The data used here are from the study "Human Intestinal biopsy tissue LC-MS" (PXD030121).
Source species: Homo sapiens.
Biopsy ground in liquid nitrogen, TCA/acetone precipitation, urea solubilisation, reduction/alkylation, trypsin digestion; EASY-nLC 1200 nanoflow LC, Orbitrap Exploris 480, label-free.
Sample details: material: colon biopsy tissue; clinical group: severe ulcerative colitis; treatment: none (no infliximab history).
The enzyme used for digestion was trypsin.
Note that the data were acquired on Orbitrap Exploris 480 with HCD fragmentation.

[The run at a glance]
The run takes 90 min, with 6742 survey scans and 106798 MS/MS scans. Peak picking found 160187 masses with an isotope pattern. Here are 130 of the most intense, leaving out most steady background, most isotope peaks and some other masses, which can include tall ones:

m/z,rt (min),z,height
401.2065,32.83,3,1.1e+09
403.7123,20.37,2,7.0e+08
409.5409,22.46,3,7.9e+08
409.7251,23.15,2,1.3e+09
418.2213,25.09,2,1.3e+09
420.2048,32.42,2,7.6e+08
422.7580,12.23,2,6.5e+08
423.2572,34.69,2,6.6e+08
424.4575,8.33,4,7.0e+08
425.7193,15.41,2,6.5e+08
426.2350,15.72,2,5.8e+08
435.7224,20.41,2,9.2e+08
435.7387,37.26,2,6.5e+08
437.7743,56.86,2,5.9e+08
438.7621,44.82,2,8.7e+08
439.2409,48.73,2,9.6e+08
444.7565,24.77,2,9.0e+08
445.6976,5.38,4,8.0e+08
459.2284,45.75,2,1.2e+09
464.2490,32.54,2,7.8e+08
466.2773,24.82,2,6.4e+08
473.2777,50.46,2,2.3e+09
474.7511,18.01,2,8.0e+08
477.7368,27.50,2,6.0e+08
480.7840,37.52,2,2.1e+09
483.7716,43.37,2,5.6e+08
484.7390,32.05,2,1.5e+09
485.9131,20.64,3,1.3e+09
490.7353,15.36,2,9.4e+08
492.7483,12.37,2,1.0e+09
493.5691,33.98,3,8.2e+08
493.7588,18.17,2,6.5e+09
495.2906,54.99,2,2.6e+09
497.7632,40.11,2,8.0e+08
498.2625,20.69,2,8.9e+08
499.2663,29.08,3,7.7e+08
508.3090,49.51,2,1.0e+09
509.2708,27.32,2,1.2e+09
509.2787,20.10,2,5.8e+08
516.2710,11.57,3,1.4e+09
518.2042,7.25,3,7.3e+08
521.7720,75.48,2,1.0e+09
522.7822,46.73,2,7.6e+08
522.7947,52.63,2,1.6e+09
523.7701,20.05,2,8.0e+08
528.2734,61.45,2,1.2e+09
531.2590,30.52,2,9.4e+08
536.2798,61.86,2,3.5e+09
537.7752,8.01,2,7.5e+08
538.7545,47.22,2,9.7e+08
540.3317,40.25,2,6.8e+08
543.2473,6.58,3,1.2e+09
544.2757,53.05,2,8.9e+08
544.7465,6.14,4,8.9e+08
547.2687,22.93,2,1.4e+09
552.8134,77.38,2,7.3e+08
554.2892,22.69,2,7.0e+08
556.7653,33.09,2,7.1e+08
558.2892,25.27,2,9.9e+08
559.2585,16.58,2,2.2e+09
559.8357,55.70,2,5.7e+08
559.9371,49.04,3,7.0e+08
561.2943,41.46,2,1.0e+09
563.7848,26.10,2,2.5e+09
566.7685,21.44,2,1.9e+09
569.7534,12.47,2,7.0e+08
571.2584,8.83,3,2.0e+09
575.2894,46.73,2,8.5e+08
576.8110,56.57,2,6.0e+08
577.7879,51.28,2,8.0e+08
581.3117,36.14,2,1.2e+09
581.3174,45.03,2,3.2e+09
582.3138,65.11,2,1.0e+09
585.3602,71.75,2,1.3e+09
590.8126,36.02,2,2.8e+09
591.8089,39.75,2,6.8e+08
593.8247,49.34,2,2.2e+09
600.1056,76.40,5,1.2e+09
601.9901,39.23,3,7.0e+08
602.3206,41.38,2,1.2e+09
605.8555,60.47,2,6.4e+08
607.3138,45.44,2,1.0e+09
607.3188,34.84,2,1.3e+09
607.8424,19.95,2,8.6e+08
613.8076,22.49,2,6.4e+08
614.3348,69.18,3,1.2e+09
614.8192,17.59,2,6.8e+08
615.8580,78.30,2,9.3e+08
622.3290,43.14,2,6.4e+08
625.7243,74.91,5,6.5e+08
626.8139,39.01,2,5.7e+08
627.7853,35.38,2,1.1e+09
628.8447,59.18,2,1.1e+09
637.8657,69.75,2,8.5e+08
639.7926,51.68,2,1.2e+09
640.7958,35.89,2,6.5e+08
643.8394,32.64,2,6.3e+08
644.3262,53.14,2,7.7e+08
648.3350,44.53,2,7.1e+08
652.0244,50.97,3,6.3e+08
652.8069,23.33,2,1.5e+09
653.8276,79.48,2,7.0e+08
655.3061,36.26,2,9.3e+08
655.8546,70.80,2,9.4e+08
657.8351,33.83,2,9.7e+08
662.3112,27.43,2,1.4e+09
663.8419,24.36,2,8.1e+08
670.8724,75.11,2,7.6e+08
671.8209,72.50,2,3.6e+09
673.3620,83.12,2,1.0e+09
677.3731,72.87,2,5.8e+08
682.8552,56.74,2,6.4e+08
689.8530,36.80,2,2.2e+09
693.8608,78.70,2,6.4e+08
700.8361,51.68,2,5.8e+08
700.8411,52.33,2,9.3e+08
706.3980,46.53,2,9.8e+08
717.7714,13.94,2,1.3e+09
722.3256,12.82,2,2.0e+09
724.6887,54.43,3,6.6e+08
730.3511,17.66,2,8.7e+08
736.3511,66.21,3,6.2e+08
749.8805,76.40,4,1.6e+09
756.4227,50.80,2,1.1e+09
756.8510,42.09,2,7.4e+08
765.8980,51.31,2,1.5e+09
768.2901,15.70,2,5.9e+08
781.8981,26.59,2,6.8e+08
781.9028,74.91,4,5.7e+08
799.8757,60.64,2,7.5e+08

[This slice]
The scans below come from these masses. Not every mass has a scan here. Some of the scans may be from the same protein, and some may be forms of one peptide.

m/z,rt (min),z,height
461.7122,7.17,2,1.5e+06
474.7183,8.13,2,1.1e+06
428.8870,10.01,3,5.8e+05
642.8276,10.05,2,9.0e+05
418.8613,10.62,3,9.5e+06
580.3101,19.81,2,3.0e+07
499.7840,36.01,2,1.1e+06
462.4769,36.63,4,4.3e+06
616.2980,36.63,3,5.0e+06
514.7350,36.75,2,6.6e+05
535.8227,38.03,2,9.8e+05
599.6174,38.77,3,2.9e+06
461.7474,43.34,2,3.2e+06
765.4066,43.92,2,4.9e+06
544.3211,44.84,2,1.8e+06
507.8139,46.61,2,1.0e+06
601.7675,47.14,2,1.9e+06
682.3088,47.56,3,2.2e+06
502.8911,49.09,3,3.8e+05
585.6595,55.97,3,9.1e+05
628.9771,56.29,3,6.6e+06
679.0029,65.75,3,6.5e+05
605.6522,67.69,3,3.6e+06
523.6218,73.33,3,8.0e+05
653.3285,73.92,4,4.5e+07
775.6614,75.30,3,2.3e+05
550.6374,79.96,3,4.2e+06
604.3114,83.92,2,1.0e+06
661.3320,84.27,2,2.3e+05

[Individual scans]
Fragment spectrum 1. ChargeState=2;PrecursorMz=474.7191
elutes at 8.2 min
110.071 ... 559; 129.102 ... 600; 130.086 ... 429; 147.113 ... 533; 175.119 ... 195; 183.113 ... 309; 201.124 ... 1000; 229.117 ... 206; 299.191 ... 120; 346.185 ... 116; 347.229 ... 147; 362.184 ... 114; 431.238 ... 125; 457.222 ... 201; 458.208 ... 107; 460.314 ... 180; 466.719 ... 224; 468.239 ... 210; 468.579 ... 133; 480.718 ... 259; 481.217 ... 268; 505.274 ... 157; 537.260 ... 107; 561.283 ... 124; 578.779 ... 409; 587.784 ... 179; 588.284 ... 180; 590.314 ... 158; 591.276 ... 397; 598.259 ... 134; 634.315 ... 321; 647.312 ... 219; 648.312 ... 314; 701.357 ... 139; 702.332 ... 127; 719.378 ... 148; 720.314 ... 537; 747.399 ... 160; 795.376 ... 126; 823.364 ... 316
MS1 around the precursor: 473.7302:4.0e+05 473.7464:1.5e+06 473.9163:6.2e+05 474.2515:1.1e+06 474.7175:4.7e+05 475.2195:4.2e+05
Proposed peptide: DLESAEER [50%]; something else [50%]
Source protein: 26S proteasome non-ATPase regulatory subunit 3 (PSMD3, O43242), if the peptide is right
Interpreted peaks:
175.12 y1
201.12 a2
229.12 b2
591.28 y5
720.31 y6

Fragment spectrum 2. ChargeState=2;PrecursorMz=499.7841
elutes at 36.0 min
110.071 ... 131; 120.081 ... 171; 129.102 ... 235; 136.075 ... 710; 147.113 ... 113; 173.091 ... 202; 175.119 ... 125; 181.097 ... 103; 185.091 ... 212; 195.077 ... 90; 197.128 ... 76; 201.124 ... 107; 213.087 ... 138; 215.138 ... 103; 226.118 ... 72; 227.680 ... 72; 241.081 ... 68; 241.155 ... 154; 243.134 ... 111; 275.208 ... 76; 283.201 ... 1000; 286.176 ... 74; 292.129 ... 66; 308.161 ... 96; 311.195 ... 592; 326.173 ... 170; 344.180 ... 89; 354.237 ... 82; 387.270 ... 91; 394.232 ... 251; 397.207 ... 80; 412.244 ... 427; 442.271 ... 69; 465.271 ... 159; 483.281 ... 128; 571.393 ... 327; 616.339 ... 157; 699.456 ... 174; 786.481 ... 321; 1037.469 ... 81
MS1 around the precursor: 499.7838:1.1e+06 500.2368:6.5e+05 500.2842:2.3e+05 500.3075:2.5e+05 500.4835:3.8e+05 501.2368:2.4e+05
Proposed peptide: DPSQALVLR [99%]
Source protein: Ras and Rab interactor-like protein (RINL, Q6ZS11)
Interpreted peaks:
175.12 y1
185.09 a2
195.08 b2-H2O
213.09 b2
387.27 y3
442.27 y8^2
571.39 y5
699.46 y6
786.48 y7

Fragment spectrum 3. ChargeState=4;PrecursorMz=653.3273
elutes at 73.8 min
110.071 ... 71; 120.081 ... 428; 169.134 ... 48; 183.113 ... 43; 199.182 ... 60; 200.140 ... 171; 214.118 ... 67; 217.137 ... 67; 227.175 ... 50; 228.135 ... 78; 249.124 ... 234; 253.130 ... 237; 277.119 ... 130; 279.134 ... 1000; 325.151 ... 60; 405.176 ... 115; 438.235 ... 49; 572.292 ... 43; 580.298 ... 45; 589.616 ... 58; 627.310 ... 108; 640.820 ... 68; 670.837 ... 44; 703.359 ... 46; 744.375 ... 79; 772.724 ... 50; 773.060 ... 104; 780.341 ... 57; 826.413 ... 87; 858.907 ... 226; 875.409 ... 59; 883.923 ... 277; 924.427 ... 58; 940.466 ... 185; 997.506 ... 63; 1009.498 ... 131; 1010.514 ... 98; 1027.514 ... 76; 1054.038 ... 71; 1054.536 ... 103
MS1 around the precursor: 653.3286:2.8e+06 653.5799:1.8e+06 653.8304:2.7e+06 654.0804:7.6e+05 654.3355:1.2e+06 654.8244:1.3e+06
Proposed peptide: FEQVNLLDSNAVHHIIHDFQPH [90%]
Source protein: Methionine adenosyltransferase 2 subunit beta (MAT2B, Q9NZL9)
Interpreted peaks:
110.07 immonium H
120.08 immonium F
199.18 LL-CO internal
200.14 QV-CO internal
214.12 VN internal
227.18 LL internal
228.14 QV internal
249.12 a2
253.13 y2
277.12 b2
405.18 b3
572.29 y9^2
589.62 y15^3
627.31 y16^3
640.82 y10^2
780.34 y6
826.41 y14^2
875.41 y7-H2O
883.92 y15^2
940.47 y16^2
1054.04 y18^2
1054.54 y18^2+i

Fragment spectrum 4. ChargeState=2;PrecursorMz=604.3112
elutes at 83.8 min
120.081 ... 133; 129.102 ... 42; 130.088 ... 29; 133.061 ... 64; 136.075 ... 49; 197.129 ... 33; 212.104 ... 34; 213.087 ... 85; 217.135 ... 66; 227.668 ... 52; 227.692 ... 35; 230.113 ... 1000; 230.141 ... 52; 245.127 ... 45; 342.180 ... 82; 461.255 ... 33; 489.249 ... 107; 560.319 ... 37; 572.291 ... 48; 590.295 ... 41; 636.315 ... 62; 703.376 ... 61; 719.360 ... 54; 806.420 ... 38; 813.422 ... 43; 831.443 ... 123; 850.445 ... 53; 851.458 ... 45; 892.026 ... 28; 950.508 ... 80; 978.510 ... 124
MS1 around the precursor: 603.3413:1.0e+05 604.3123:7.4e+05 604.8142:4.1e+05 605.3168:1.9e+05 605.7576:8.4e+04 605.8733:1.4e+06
Proposed peptide: FPPFFTLQPN [99%]
Source protein: Vacuolar protein-sorting-associated protein 25 (VPS25, Q9BRG1)
Interpreted peaks:
120.08 immonium F
133.06 y1
212.10 y2-H2O
213.09 y2-NH3
217.14 a2
230.11 y2
245.13 b2
342.18 b3
461.26 a4
489.25 b4
590.30 PPFFT internal
636.32 b5
703.38 PPFFTL internal
719.36 y6
850.45 b7
950.51 a8
978.51 b8

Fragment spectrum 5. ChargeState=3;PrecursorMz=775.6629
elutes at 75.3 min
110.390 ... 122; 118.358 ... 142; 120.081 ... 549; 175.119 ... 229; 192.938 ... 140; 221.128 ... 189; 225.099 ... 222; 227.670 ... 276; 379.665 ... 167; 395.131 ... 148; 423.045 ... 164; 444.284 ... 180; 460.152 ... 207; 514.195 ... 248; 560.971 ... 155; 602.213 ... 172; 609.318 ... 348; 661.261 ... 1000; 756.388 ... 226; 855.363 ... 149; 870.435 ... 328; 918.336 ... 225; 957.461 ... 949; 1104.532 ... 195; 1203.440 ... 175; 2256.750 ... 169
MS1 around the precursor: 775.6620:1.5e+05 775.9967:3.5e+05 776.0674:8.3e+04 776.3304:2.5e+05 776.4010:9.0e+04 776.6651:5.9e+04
Proposed peptide: SHSSDFPC[Carbamidomethyl]SDTFSNFTFWR [99%]
Source protein: Phosphatidate phosphatase LPIN1 (LPIN1, Q14693)
Interpreted peaks:
120.08 immonium F
175.12 y1
225.10 b2
379.67 b7^2
460.15 PC[Carbamidomethyl]SD internal
514.20 b5
609.32 y4
661.26 b6
756.39 y5
870.44 y6
918.34 b8
957.46 y7
1104.53 y8
1203.44 b11-H2O

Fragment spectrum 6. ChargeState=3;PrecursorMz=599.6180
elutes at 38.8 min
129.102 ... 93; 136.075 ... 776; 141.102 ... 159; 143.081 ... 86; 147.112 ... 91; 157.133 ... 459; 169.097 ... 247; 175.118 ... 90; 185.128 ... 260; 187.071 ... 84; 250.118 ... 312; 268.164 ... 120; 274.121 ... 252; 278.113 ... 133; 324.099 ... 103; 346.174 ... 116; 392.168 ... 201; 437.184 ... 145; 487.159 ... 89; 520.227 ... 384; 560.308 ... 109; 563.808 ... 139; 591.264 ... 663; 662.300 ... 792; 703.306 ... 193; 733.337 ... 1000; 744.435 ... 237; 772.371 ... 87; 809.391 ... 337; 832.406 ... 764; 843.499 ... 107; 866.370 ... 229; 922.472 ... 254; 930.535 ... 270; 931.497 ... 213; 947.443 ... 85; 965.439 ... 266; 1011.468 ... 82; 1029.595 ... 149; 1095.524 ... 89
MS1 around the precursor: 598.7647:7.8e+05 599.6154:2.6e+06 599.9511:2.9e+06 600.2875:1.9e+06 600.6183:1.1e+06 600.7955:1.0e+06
Proposed peptide: AIETQC[Carbamidomethyl]YVVAAAQC[Carbamidomethyl]GR [99%]
Source protein: Deaminated glutathione amidase (NIT1, Q86X76)
Interpreted peaks:
136.08 immonium Y
143.08 AA internal
157.13 a2
175.12 y1
185.13 b2
324.10 C[Carbamidomethyl]Y internal
392.17 y3
520.23 y4
591.26 y5
662.30 y6
703.31 b6
733.34 y7
832.41 y8
866.37 b7
965.44 b8

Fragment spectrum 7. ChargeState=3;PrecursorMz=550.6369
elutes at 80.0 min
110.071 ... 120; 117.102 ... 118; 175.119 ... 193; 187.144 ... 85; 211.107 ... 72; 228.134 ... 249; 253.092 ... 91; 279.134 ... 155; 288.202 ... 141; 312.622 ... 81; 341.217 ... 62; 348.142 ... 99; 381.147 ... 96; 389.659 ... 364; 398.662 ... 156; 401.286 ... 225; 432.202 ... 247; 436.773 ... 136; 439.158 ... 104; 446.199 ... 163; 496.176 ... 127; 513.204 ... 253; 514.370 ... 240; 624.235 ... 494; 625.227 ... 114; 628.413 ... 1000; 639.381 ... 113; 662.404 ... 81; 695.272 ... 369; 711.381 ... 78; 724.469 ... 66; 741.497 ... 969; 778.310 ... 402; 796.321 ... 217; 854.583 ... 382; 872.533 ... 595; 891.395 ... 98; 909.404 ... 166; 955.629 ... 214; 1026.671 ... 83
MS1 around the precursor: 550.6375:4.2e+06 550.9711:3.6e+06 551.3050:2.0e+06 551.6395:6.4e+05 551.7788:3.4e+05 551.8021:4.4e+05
Proposed peptide: HDADGQATLLNLLLR [99%]
Source protein: 26S proteasome non-ATPase regulatory subunit 3 (PSMD3, O43242)
Interpreted peaks:
110.07 immonium H
175.12 y1
228.13 LN internal
253.09 b2
288.20 y2
312.62 b6^2
341.22 LLN internal
348.14 b7^2
389.66 b8-H2O^2
398.66 b8^2
401.29 y3
439.16 b4
446.20 b9-H2O^2
496.18 b5
514.37 y4
624.24 b6
628.41 y5
695.27 b7
724.47 y6-NH3
741.50 y6
778.31 b8-H2O
796.32 b8
854.58 y7
891.40 b9-H2O
909.40 b9
955.63 y8
1026.67 y9

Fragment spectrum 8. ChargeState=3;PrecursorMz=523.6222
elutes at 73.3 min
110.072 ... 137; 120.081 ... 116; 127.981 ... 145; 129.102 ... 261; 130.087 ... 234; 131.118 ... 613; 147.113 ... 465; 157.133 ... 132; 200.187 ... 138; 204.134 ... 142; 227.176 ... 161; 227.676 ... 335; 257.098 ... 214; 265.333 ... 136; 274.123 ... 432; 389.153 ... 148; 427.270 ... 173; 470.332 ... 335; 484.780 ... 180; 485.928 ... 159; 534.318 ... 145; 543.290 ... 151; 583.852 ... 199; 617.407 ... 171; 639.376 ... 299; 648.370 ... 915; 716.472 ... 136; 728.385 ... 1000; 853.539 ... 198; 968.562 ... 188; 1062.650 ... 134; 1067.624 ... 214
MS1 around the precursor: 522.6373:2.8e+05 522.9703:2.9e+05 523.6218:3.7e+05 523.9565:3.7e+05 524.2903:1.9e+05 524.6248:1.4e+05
Proposed peptide: LC[Carbamidomethyl]EVVDHVFPLLK [99%]
Source protein: Phosphatidate phosphatase LPIN1 (LPIN1, Q14693)
Interpreted peaks:
110.07 immonium H
120.08 immonium F
129.10 y1-H2O
130.09 y1-NH3
147.11 y1
227.18 LL internal
274.12 b2
389.15 C[Carbamidomethyl]EV internal
427.27 y7^2
470.33 y4
484.78 y8^2
485.93 y12^3
534.32 y9^2
583.85 y10^2
617.41 y5
639.38 y11-H2O^2
648.37 y11^2
716.47 y6
728.39 y12^2
853.54 y7
968.56 y8
1067.62 y9

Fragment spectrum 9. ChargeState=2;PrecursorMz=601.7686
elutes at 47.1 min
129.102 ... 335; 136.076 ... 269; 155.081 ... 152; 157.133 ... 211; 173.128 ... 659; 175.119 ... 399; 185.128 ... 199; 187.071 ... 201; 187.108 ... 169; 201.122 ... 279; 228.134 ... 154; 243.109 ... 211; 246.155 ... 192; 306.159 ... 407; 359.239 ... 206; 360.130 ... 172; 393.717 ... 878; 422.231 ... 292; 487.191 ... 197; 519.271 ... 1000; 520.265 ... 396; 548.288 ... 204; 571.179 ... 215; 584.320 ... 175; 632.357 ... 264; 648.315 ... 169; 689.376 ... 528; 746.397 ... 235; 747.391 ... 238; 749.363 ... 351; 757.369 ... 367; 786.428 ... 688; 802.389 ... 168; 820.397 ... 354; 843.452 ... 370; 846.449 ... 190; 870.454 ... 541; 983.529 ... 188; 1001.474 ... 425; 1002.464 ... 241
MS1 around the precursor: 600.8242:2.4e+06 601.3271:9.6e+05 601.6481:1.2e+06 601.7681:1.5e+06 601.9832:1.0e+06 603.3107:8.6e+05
Proposed peptide: C[Pyro-carbamidomethyl]SEGPGLC[Carbamidomethyl]LAR [70%]; something else [30%]
Source protein: Deaminated glutathione amidase (NIT1, Q86X76), if the peptide is right
Interpreted peaks:
175.12 y1
246.16 y2
359.24 y3
393.72 y7^2
422.23 y8^2
519.27 y4
571.18 b6
632.36 y5
689.38 y6
786.43 y7
843.45 y8

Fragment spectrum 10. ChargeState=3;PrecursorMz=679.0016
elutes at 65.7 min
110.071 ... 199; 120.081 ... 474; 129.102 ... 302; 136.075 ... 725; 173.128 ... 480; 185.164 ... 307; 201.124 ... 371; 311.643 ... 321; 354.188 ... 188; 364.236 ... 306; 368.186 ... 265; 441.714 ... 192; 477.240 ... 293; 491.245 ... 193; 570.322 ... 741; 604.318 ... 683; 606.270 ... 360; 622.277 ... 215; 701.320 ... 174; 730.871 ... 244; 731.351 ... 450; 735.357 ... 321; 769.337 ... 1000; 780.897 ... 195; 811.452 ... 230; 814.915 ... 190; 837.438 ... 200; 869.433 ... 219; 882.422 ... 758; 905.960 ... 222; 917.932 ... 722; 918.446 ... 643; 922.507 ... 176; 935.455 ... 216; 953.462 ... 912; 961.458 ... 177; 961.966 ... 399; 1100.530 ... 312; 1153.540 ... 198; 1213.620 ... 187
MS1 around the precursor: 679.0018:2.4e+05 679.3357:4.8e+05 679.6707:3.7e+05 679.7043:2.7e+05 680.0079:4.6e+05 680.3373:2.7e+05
Proposed peptide: ISPLC[Carbamidomethyl]HNLFALYDENTK [99%]
Source protein: Tyrosine-protein kinase JAK1 (JAK1, P23458)
Interpreted peaks:
110.07 immonium H
120.08 immonium F
129.10 y1-H2O
136.08 immonium Y
173.13 a2
201.12 b2
441.71 y7^2
477.24 y8^2
491.25 y4
606.27 y5
622.28 PLC[Carbamidomethyl]HN internal
735.36 PLC[Carbamidomethyl]HNL internal
769.34 y6
869.43 y14^2
882.42 y7
917.93 y15^2
918.45 b8-NH3
935.46 y8-H2O
953.46 y8
961.46 y16^2
961.97 y16^2+i
1100.53 y9
1213.62 y10

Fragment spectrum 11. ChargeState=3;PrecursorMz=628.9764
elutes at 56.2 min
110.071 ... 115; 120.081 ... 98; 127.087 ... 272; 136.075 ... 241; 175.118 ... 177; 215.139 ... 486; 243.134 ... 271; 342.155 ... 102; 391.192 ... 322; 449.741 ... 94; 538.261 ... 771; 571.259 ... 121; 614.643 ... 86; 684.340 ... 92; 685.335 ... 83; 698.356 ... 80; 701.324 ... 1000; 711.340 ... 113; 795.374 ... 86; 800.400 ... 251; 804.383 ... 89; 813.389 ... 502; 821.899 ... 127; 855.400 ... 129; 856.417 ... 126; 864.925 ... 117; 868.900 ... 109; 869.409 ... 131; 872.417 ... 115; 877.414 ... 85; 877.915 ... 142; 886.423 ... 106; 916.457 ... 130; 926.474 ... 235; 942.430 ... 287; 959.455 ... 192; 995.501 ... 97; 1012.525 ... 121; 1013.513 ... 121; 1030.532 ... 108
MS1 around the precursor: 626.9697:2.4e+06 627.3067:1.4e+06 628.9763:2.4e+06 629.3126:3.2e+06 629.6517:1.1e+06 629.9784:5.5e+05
Proposed peptide: LEGFHTQISK[Carbamyl]YFSER [90%]
Source protein: Proteasome activator complex subunit 1 (PSME1, Q06323)
Interpreted peaks:
110.07 immonium H
120.08 immonium F
136.08 immonium Y
175.12 y1
215.14 a2
243.13 b2
342.16 y5-H2O^2
391.19 y3
538.26 y4
685.34 b6
701.32 y5
711.34 y11-NH3^2
795.37 b7-H2O
813.39 b7
821.90 y13^2
855.40 y6-NH3
872.42 y6
877.41 y14-H2O^2
877.92 y14-NH3^2
886.42 y14^2
926.47 b8
942.43 y7-NH3
959.46 y7
995.50 b9-H2O
1013.51 b9

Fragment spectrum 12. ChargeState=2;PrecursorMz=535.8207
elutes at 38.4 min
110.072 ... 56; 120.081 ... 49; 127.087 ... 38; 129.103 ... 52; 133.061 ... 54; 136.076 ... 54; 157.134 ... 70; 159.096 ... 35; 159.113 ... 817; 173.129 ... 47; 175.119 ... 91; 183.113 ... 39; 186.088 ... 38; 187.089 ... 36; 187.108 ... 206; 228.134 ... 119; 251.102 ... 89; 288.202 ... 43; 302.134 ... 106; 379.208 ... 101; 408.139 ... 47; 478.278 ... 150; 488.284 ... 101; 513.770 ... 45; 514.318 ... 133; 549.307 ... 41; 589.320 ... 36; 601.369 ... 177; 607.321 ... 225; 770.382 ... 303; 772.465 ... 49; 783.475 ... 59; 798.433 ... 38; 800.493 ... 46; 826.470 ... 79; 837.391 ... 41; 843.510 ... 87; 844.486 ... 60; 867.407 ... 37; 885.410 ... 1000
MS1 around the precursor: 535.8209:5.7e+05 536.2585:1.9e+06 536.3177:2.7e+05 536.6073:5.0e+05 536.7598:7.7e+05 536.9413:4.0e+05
Proposed peptide: LNAK[Carbamyl]LAELR [90%]
Source protein: S-adenosylmethionine synthase isoform type-2 (MAT2A, P31153)
Interpreted peaks:
175.12 y1
228.13 b2
288.20 y2
488.28 y4
601.37 y5
772.47 y6
826.47 y7-NH3
843.51 y7

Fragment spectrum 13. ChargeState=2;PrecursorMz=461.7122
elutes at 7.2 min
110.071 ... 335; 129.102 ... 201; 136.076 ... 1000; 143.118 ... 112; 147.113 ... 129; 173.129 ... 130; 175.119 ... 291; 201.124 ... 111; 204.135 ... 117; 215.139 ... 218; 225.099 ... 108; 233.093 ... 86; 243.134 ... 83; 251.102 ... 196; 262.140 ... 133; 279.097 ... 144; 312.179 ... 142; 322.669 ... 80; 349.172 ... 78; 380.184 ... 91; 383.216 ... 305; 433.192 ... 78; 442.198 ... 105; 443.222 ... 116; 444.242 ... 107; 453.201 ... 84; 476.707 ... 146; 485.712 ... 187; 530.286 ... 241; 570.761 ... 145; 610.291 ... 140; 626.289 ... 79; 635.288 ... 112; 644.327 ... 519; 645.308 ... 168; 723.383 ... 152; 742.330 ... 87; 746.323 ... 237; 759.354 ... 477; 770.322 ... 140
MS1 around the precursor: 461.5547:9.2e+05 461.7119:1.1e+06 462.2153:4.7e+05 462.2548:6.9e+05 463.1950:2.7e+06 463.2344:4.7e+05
Proposed peptide: YDNFAHR [99%]
Source protein: Protein NipSnap homolog 3A (NIPSNAP3A, Q9UFN0) (or a close relative)
Interpreted peaks:
110.07 immonium H
136.08 immonium Y
175.12 y1
251.10 a2
279.10 b2
312.18 y2
322.67 y5^2
380.18 y6^2
383.22 y3
453.20 precursor-NH3^2
530.29 y4
644.33 y5
742.33 y6-NH3
759.35 y6

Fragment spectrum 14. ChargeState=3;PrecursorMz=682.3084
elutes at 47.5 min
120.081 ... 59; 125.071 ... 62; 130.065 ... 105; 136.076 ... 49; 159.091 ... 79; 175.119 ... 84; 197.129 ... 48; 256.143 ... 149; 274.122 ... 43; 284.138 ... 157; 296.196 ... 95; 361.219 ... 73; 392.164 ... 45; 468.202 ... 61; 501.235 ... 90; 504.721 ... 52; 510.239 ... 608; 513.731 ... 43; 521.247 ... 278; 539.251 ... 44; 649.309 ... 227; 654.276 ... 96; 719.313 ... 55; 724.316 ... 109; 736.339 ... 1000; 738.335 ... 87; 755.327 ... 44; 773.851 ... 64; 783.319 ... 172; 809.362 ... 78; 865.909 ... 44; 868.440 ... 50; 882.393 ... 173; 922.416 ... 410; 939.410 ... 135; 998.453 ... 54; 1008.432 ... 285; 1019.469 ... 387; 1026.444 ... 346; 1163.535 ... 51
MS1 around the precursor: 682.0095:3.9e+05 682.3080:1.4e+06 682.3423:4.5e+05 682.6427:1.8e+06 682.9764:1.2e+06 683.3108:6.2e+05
Proposed peptide: LC[Carbamidomethyl]GHWEVGSPWSQC[Carbamidomethyl]SVR [99%]
Source protein: ADAMTS-like protein 4 (ADAMTSL4, Q6UY14)
Interpreted peaks:
159.09 immonium W
175.12 y1
256.14 PW-CO internal
274.12 b2
284.14 PW internal
361.22 y3
392.16 b6^2
468.20 b4
501.24 y8-H2O^2
504.72 b9-H2O^2
510.24 y8^2
513.73 b9^2
521.25 y4
649.31 y5
654.28 b5
719.31 y6-NH3
736.34 y6
755.33 a6
783.32 b6
882.39 b7
922.42 y7
939.41 b8
998.45 a9
1008.43 b9-H2O
1019.47 y8
1026.44 b9
1163.54 y10

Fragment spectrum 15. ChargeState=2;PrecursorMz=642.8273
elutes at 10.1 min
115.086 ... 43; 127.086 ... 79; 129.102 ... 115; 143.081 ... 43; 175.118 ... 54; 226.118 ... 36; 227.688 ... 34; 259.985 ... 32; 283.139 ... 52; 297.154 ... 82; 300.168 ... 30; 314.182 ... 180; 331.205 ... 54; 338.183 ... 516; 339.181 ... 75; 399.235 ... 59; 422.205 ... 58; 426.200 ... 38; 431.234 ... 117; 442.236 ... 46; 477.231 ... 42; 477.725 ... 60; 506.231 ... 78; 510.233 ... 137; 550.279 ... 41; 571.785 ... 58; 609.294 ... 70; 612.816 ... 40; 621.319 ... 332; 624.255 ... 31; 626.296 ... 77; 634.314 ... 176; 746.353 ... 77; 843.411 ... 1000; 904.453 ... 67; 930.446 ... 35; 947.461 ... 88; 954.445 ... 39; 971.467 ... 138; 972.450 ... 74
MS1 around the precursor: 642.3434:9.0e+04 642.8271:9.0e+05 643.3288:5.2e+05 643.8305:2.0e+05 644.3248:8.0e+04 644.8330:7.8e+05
Proposed peptide: AAK[Carbamyl]QPHVGDYR [90%]
Source protein: Proteasome activator complex subunit 1 (PSME1, Q06323)
Interpreted peaks:
115.09 a2
143.08 b2
175.12 y1
226.12 QP internal
297.15 b3-NH3
314.18 b3
338.18 y2
422.21 y7^2
442.24 b4
477.23 y8-H2O^2
477.73 y8-NH3^2
506.23 PHVGD internal
510.23 y4
571.79 y9^2
609.29 y5
634.31 precursor-NH3^2
746.35 y6
843.41 y7
930.45 b9-NH3
947.46 b9
954.45 y8-NH3
971.47 y8

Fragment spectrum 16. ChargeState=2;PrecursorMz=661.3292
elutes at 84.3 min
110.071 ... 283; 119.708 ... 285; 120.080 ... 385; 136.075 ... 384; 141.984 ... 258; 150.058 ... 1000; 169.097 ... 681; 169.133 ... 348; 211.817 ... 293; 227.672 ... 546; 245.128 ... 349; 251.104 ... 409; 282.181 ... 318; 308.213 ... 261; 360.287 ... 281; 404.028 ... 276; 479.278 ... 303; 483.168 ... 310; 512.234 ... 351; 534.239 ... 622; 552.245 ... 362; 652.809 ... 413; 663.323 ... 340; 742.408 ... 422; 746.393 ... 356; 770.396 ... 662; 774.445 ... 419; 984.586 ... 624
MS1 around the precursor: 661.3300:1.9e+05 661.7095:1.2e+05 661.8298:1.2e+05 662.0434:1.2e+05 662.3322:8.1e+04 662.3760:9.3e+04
Proposed peptide: APLPDLYPFGTM [80%]; something else [20%]
Source protein: Probable ATP-dependent RNA helicase DDX17 (DDX17, Q92841), if the peptide is right
Interpreted peaks:
120.08 immonium F
136.08 immonium Y
150.06 y1
169.10 b2
245.13 PF internal
251.10 y2
282.18 b3
534.24 y5-H2O
552.25 y5
652.81 precursor-NH3^2
742.41 a7
770.40 b7

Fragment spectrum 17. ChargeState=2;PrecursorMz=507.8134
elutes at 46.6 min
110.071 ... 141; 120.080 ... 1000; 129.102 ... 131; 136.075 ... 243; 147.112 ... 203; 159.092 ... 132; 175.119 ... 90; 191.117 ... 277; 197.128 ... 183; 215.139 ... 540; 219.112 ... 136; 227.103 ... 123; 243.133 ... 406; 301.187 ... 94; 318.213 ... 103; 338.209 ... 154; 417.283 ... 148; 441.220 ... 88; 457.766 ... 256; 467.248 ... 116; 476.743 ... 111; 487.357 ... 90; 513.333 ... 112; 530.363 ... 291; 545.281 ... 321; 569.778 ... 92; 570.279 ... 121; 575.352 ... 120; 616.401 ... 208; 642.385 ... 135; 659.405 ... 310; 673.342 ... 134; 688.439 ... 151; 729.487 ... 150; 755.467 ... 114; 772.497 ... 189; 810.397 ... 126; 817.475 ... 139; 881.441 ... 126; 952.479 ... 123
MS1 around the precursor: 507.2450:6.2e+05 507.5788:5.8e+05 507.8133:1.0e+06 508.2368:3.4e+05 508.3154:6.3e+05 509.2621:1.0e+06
Proposed peptide: ELLEIVK[Carbamyl]K [90%]
Source protein: S-adenosylmethionine synthase isoform type-2 (MAT2A, P31153)
Interpreted peaks:
129.10 y1-H2O
147.11 y1
215.14 a2
243.13 b2
301.19 y2-NH3
318.21 y2
338.21 b3-H2O
417.28 y3
467.25 b4-H2O
513.33 y4-NH3
530.36 y4
642.39 y5-NH3
659.41 y5
755.47 y6-NH3
772.50 y6

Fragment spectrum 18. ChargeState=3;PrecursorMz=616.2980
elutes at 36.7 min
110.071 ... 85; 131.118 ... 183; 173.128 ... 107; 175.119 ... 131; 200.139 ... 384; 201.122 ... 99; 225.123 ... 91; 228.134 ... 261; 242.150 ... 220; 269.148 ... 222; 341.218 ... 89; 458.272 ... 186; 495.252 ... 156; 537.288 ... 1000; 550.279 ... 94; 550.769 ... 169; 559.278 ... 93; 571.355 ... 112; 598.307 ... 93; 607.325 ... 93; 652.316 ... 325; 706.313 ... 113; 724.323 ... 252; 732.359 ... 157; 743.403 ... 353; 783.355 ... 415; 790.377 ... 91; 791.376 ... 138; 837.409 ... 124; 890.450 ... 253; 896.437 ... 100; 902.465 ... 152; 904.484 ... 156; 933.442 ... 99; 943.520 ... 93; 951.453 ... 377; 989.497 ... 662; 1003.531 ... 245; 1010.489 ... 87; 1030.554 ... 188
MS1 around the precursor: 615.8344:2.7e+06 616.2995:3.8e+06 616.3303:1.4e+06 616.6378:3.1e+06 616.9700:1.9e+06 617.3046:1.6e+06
Proposed peptide: ETHLNELNIMDPQHR [99%]
Source protein: SAM and SH3 domain-containing protein 3 (SASH3, O75995)
Interpreted peaks:
110.07 immonium H
175.12 y1
200.14 LN-CO internal
228.13 LN internal
269.15 y4^2
341.22 LNI internal
537.29 y4
652.32 y5
706.31 b6-H2O
724.32 b6
783.36 y6
837.41 b7
896.44 y7
933.44 b8-H2O
951.45 b8
1010.49 y8

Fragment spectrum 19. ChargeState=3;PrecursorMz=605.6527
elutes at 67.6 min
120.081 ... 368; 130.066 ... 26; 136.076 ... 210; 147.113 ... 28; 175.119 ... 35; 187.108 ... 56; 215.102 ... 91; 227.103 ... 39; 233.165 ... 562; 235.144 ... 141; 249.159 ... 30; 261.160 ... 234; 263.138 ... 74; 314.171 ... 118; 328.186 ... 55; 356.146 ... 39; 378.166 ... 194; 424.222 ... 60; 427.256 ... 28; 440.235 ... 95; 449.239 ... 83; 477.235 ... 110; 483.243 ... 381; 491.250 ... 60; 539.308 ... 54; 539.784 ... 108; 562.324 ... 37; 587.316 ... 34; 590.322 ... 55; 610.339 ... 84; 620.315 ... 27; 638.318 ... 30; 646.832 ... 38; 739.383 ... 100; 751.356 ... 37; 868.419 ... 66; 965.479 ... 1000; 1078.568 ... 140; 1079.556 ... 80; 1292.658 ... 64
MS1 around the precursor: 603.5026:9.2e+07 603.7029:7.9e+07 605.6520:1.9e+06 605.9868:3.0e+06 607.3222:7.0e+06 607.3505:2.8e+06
Proposed peptide: FIYVDVLPEEAVGHAR [99%]
Source protein: SAM and SH3 domain-containing protein 3 (SASH3, O75995)
Interpreted peaks:
120.08 immonium F
136.08 immonium Y
175.12 y1
187.11 VD-CO internal
215.10 VD internal
227.10 PE internal
233.17 a2
235.14 YV-CO internal
261.16 b2
263.14 YV internal
314.17 VDV internal
328.19 DVL internal
356.15 PEE internal
378.17 YVD internal
424.22 b3
427.26 VDVL internal
440.24 y4
477.24 YVDV internal
483.24 y9^2
491.25 IYVD internal
539.31 y5
539.78 y10^2
610.34 y6
638.32 b5
646.83 y12^2
739.38 y7
868.42 y8
965.48 y9
1078.57 y10
1292.66 y12

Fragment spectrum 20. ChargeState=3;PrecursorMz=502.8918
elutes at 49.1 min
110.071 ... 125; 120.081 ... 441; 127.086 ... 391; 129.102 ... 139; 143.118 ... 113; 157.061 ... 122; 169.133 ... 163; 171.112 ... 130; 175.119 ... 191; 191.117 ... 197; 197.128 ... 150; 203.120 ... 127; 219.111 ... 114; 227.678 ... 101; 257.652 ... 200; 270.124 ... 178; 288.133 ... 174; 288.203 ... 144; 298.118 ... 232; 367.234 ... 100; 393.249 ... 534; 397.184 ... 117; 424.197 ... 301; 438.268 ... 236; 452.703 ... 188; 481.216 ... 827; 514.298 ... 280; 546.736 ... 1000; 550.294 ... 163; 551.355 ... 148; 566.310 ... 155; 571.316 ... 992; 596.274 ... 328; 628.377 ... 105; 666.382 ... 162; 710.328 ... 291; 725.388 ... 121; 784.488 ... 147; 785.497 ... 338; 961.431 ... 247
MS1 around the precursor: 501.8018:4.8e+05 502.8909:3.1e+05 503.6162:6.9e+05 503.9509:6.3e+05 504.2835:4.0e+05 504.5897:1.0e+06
Proposed peptide: EWVMGGHC[Carbamidomethyl]FLDR [99%]
Source protein: Myotubularin-related protein 12 (MTMR12, Q9C0I1)
Interpreted peaks:
110.07 immonium H
120.08 immonium F
175.12 y1
288.13 a2
298.12 b2-H2O
397.18 b3-H2O
424.20 y6^2
452.70 y7^2
481.22 y8^2
546.74 y9^2
550.29 y4
596.27 y10^2
710.33 y5
961.43 y8

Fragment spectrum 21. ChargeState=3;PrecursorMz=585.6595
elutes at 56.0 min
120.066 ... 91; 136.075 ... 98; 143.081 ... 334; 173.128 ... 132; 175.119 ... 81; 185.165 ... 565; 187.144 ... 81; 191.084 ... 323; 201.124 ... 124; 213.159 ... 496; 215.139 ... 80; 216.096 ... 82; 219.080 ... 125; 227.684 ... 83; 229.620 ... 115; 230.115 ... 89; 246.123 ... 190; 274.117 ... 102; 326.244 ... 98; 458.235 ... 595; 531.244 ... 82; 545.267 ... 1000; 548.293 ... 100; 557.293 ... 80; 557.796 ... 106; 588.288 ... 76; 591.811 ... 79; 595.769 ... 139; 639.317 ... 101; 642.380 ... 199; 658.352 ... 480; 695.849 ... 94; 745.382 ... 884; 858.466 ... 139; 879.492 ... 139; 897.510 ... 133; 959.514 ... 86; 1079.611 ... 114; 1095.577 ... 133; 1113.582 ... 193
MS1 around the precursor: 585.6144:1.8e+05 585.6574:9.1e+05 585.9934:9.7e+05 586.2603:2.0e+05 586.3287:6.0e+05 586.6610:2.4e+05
Proposed peptide: VLLC[Carbamidomethyl]RPGWNAVARSR [90%]
Source protein: Isoform 5 of Tumor necrosis factor receptor superfamily member 1A (TNFRSF1A, P19438-5)
Interpreted peaks:
175.12 y1
185.17 a2
213.16 b2
326.24 b3
548.29 y10-H2O^2
557.29 y10^2
557.80 y10^2+i
642.38 b5
959.51 y8
1095.58 y10-H2O
1113.58 y10

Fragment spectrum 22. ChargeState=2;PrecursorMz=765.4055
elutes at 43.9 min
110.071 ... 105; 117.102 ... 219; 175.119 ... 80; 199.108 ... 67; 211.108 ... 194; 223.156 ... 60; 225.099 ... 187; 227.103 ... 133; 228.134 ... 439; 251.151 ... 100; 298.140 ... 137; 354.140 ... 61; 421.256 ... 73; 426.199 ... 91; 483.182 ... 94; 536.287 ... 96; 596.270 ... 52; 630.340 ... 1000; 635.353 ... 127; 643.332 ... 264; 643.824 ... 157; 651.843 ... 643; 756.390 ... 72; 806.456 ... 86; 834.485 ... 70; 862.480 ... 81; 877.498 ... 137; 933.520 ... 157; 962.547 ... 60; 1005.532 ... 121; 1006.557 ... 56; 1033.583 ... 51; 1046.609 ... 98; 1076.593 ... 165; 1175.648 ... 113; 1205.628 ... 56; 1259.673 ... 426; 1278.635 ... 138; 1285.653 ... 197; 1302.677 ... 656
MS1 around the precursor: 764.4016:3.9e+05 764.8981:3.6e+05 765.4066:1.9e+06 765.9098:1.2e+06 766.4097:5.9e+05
Proposed peptide: VQPEAQAK[Carbamyl]VDVFR [90%]
Source protein: Proteasome activator complex subunit 1 (PSME1, Q06323)
Interpreted peaks:
175.12 y1
199.11 PE-CO internal
211.11 b2-NH3
227.10 PE internal
228.13 b2
298.14 PEA internal
421.26 y3
426.20 QPEA internal
536.29 y4
635.35 y5
643.33 y11-NH3^2
651.84 y11^2
806.46 y6
877.50 y7
1005.53 y8
1076.59 y9
1205.63 y10
1285.65 y11-NH3
1302.68 y11

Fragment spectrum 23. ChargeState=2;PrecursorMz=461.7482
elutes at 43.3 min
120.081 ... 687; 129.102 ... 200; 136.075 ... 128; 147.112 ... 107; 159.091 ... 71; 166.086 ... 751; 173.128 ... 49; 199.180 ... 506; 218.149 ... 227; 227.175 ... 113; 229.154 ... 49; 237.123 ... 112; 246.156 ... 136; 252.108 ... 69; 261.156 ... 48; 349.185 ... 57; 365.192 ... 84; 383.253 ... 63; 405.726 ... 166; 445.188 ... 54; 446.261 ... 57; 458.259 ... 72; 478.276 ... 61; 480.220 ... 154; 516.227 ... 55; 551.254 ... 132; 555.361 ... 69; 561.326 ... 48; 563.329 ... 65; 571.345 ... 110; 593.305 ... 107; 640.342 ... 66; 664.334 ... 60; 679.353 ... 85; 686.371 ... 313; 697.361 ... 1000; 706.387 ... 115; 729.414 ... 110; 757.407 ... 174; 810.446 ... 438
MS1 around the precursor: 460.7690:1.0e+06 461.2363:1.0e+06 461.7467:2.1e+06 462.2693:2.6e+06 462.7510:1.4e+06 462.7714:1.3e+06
Proposed peptide: KISELDAF [95%]
Source protein: Proteasome activator complex subunit 1 (PSME1, Q06323)
Interpreted peaks:
120.08 immonium F
166.09 y1
237.12 y2
458.26 b4
571.35 b5
686.37 b6
729.41 a7
757.41 b7

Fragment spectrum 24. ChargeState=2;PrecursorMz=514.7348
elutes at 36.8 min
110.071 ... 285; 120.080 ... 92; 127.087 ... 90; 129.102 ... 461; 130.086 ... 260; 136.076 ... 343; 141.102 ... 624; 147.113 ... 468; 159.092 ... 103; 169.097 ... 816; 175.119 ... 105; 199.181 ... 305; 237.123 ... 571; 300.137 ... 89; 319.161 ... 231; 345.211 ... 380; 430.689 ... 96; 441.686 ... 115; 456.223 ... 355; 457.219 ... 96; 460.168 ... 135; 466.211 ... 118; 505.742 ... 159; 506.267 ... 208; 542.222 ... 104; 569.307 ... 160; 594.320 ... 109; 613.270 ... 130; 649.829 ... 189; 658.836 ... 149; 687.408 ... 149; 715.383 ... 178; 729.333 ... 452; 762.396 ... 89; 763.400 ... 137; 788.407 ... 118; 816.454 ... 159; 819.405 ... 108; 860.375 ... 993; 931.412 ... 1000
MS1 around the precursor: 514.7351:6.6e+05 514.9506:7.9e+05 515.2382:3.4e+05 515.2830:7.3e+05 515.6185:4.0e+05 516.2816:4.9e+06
Proposed peptide: PAMC[Carbamidomethyl]IHGDK [99%]
Source protein: Probable ATP-dependent RNA helicase DDX17 (DDX17, Q92841)
Interpreted peaks:
110.07 immonium H
129.10 y1-H2O
130.09 y1-NH3
141.10 a2
147.11 y1
169.10 b2
300.14 b3
319.16 y3
430.69 y7^2
441.69 b8^2
456.22 y4
460.17 b4
466.21 y8^2
542.22 MC[Carbamidomethyl]IH internal
569.31 y5
729.33 y6
860.38 y7
931.41 y8

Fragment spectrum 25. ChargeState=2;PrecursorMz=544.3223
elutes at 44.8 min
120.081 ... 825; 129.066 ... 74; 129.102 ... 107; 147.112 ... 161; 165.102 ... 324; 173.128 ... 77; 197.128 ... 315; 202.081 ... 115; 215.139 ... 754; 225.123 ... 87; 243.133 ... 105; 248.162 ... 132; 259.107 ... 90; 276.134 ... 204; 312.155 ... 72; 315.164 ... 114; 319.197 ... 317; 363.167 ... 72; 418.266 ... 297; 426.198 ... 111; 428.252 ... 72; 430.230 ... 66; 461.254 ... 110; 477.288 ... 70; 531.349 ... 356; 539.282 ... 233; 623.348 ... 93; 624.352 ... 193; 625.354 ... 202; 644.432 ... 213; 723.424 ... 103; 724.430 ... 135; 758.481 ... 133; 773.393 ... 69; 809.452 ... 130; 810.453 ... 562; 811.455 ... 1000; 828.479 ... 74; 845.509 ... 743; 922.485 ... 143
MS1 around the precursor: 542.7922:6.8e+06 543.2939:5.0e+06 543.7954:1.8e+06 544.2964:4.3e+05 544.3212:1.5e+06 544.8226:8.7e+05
Proposed peptide: EISNLLVATK [99%]
Source protein: Tyrosine-protein kinase JAK1 (JAK1, P23458)
Interpreted peaks:
129.10 y1-H2O
147.11 y1
202.08 SN internal
215.14 a2
225.12 b2-H2O
243.13 b2
248.16 y2
312.16 b3-H2O
315.16 ISN internal
319.20 y3
418.27 y4
426.20 b4-H2O
428.25 ISNL internal
531.35 y5
539.28 b5-H2O
644.43 y6
758.48 y7
828.48 y8-NH3
845.51 y8

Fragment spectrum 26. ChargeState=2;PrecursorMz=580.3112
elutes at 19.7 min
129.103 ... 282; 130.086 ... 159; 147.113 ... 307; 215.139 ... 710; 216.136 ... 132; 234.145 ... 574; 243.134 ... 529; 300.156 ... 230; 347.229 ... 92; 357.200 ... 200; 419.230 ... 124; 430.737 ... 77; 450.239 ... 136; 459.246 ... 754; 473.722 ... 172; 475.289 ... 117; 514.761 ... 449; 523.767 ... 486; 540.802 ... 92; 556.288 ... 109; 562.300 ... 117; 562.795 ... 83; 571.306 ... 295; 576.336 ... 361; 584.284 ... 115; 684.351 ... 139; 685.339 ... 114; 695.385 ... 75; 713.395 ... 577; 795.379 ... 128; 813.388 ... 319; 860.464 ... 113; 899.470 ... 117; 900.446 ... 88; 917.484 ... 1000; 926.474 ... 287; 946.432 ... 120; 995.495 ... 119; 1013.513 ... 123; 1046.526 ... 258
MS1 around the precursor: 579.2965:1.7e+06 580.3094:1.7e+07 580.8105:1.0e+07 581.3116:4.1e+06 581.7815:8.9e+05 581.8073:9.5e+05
Compared with scan 11, this peptide measures about 725.30 Da lighter. Shared peaks include that scan's b2, b7, b8 and b9. Moved by the same mass, divided by the ion's charge: that scan's y6 to 147.11 (y1 here), y13^2 to 459.25 (y8^2 here), y14^2 to 523.77 (y9^2 here).
Proposed peptide: LEGFHTQISK [99%]
Source protein: Proteasome activator complex subunit 1 (PSME1, Q06323)
Interpreted peaks:
129.10 y1-H2O
130.09 y1-NH3
147.11 y1
215.14 a2
216.14 y2-H2O
234.15 y2
243.13 b2
300.16 b3
347.23 y3
357.20 y6^2
430.74 y7^2
450.24 y8-H2O^2
459.25 y8^2
475.29 y4
514.76 y9-H2O^2
523.77 y9^2
556.29 a5
571.31 precursor-H2O^2
576.34 y5
584.28 b5
695.39 y6-H2O
713.40 y6
795.38 b7-H2O
813.39 b7
860.46 y7
899.47 y8-H2O
917.48 y8
926.47 b8
995.50 b9-H2O
1013.51 b9
1046.53 y9

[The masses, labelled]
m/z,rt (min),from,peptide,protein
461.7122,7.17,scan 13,YDNFAHR,NIPSNAP3A (or a close relative)
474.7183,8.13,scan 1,DLESAEER (uncertain),"PSMD3, if the peptide is right"
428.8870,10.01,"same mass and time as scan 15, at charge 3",AAK[Carbamyl]QPHVGDYR,PSME1
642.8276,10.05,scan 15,AAK[Carbamyl]QPHVGDYR,PSME1
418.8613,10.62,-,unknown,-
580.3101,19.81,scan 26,LEGFHTQISK,PSME1
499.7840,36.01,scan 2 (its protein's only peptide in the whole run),DPSQALVLR,RINL (rests on one peptide)
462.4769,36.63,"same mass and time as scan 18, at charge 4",ETHLNELNIMDPQHR,SASH3
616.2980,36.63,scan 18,ETHLNELNIMDPQHR,SASH3
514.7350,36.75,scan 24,PAMC[Carbamidomethyl]IHGDK,DDX17
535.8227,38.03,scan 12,LNAK[Carbamyl]LAELR,MAT2A
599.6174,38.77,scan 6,AIETQC[Carbamidomethyl]YVVAAAQC[Carbamidomethyl]GR,NIT1
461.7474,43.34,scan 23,KISELDAF,PSME1
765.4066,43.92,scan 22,VQPEAQAK[Carbamyl]VDVFR,PSME1
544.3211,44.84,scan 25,EISNLLVATK,JAK1
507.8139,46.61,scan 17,ELLEIVK[Carbamyl]K,MAT2A
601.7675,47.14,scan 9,C[Pyro-carbamidomethyl]SEGPGLC[Carbamidomethyl]LAR (uncertain),"NIT1, if the peptide is right"
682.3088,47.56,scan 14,LC[Carbamidomethyl]GHWEVGSPWSQC[Carbamidomethyl]SVR,ADAMTSL4
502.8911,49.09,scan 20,EWVMGGHC[Carbamidomethyl]FLDR,MTMR12
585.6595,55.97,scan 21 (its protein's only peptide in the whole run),VLLC[Carbamidomethyl]RPGWNAVARSR,TNFRSF1A (rests on one peptide)
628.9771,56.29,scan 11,LEGFHTQISK[Carbamyl]YFSER,PSME1
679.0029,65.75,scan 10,ISPLC[Carbamidomethyl]HNLFALYDENTK,JAK1
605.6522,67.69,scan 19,FIYVDVLPEEAVGHAR,SASH3
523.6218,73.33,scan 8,LC[Carbamidomethyl]EVVDHVFPLLK,LPIN1
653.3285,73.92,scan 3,FEQVNLLDSNAVHHIIHDFQPH,MAT2B
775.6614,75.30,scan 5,SHSSDFPC[Carbamidomethyl]SDTFSNFTFWR,LPIN1
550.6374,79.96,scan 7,HDADGQATLLNLLLR,PSMD3
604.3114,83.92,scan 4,FPPFFTLQPN,VPS25
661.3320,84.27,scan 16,APLPDLYPFGTM (uncertain),"DDX17, if the peptide is right"

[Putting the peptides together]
- Scans 5 and 8: 2 peptides of Phosphatidate phosphatase LPIN1 (LPIN1, Q14693). These scans cover residues 842-854 and 856-874 of its 890 residues.
- Scans 10 and 25: 2 peptides of Tyrosine-protein kinase JAK1 (JAK1, P23458). These scans cover residues 70-86 and 550-559 of its 1154 residues.
- Scans 11, 15, 22, 23 and 26: 5 peptides of Proteasome activator complex subunit 1 (PSME1, Q06323). These scans cover residues 6-18, 36-43, 167-181 and 188-198 of its 249 residues.
- Scans 12 and 17: 2 peptides of S-adenosylmethionine synthase isoform type-2 (MAT2A, P31153). These scans cover residues 160-168 and 344-351 of its 395 residues.
- Scans 18 and 19: 2 peptides of SAM and SH3 domain-containing protein 3 (SASH3, O75995). These scans cover residues 226-241 and 289-303 of its 380 residues.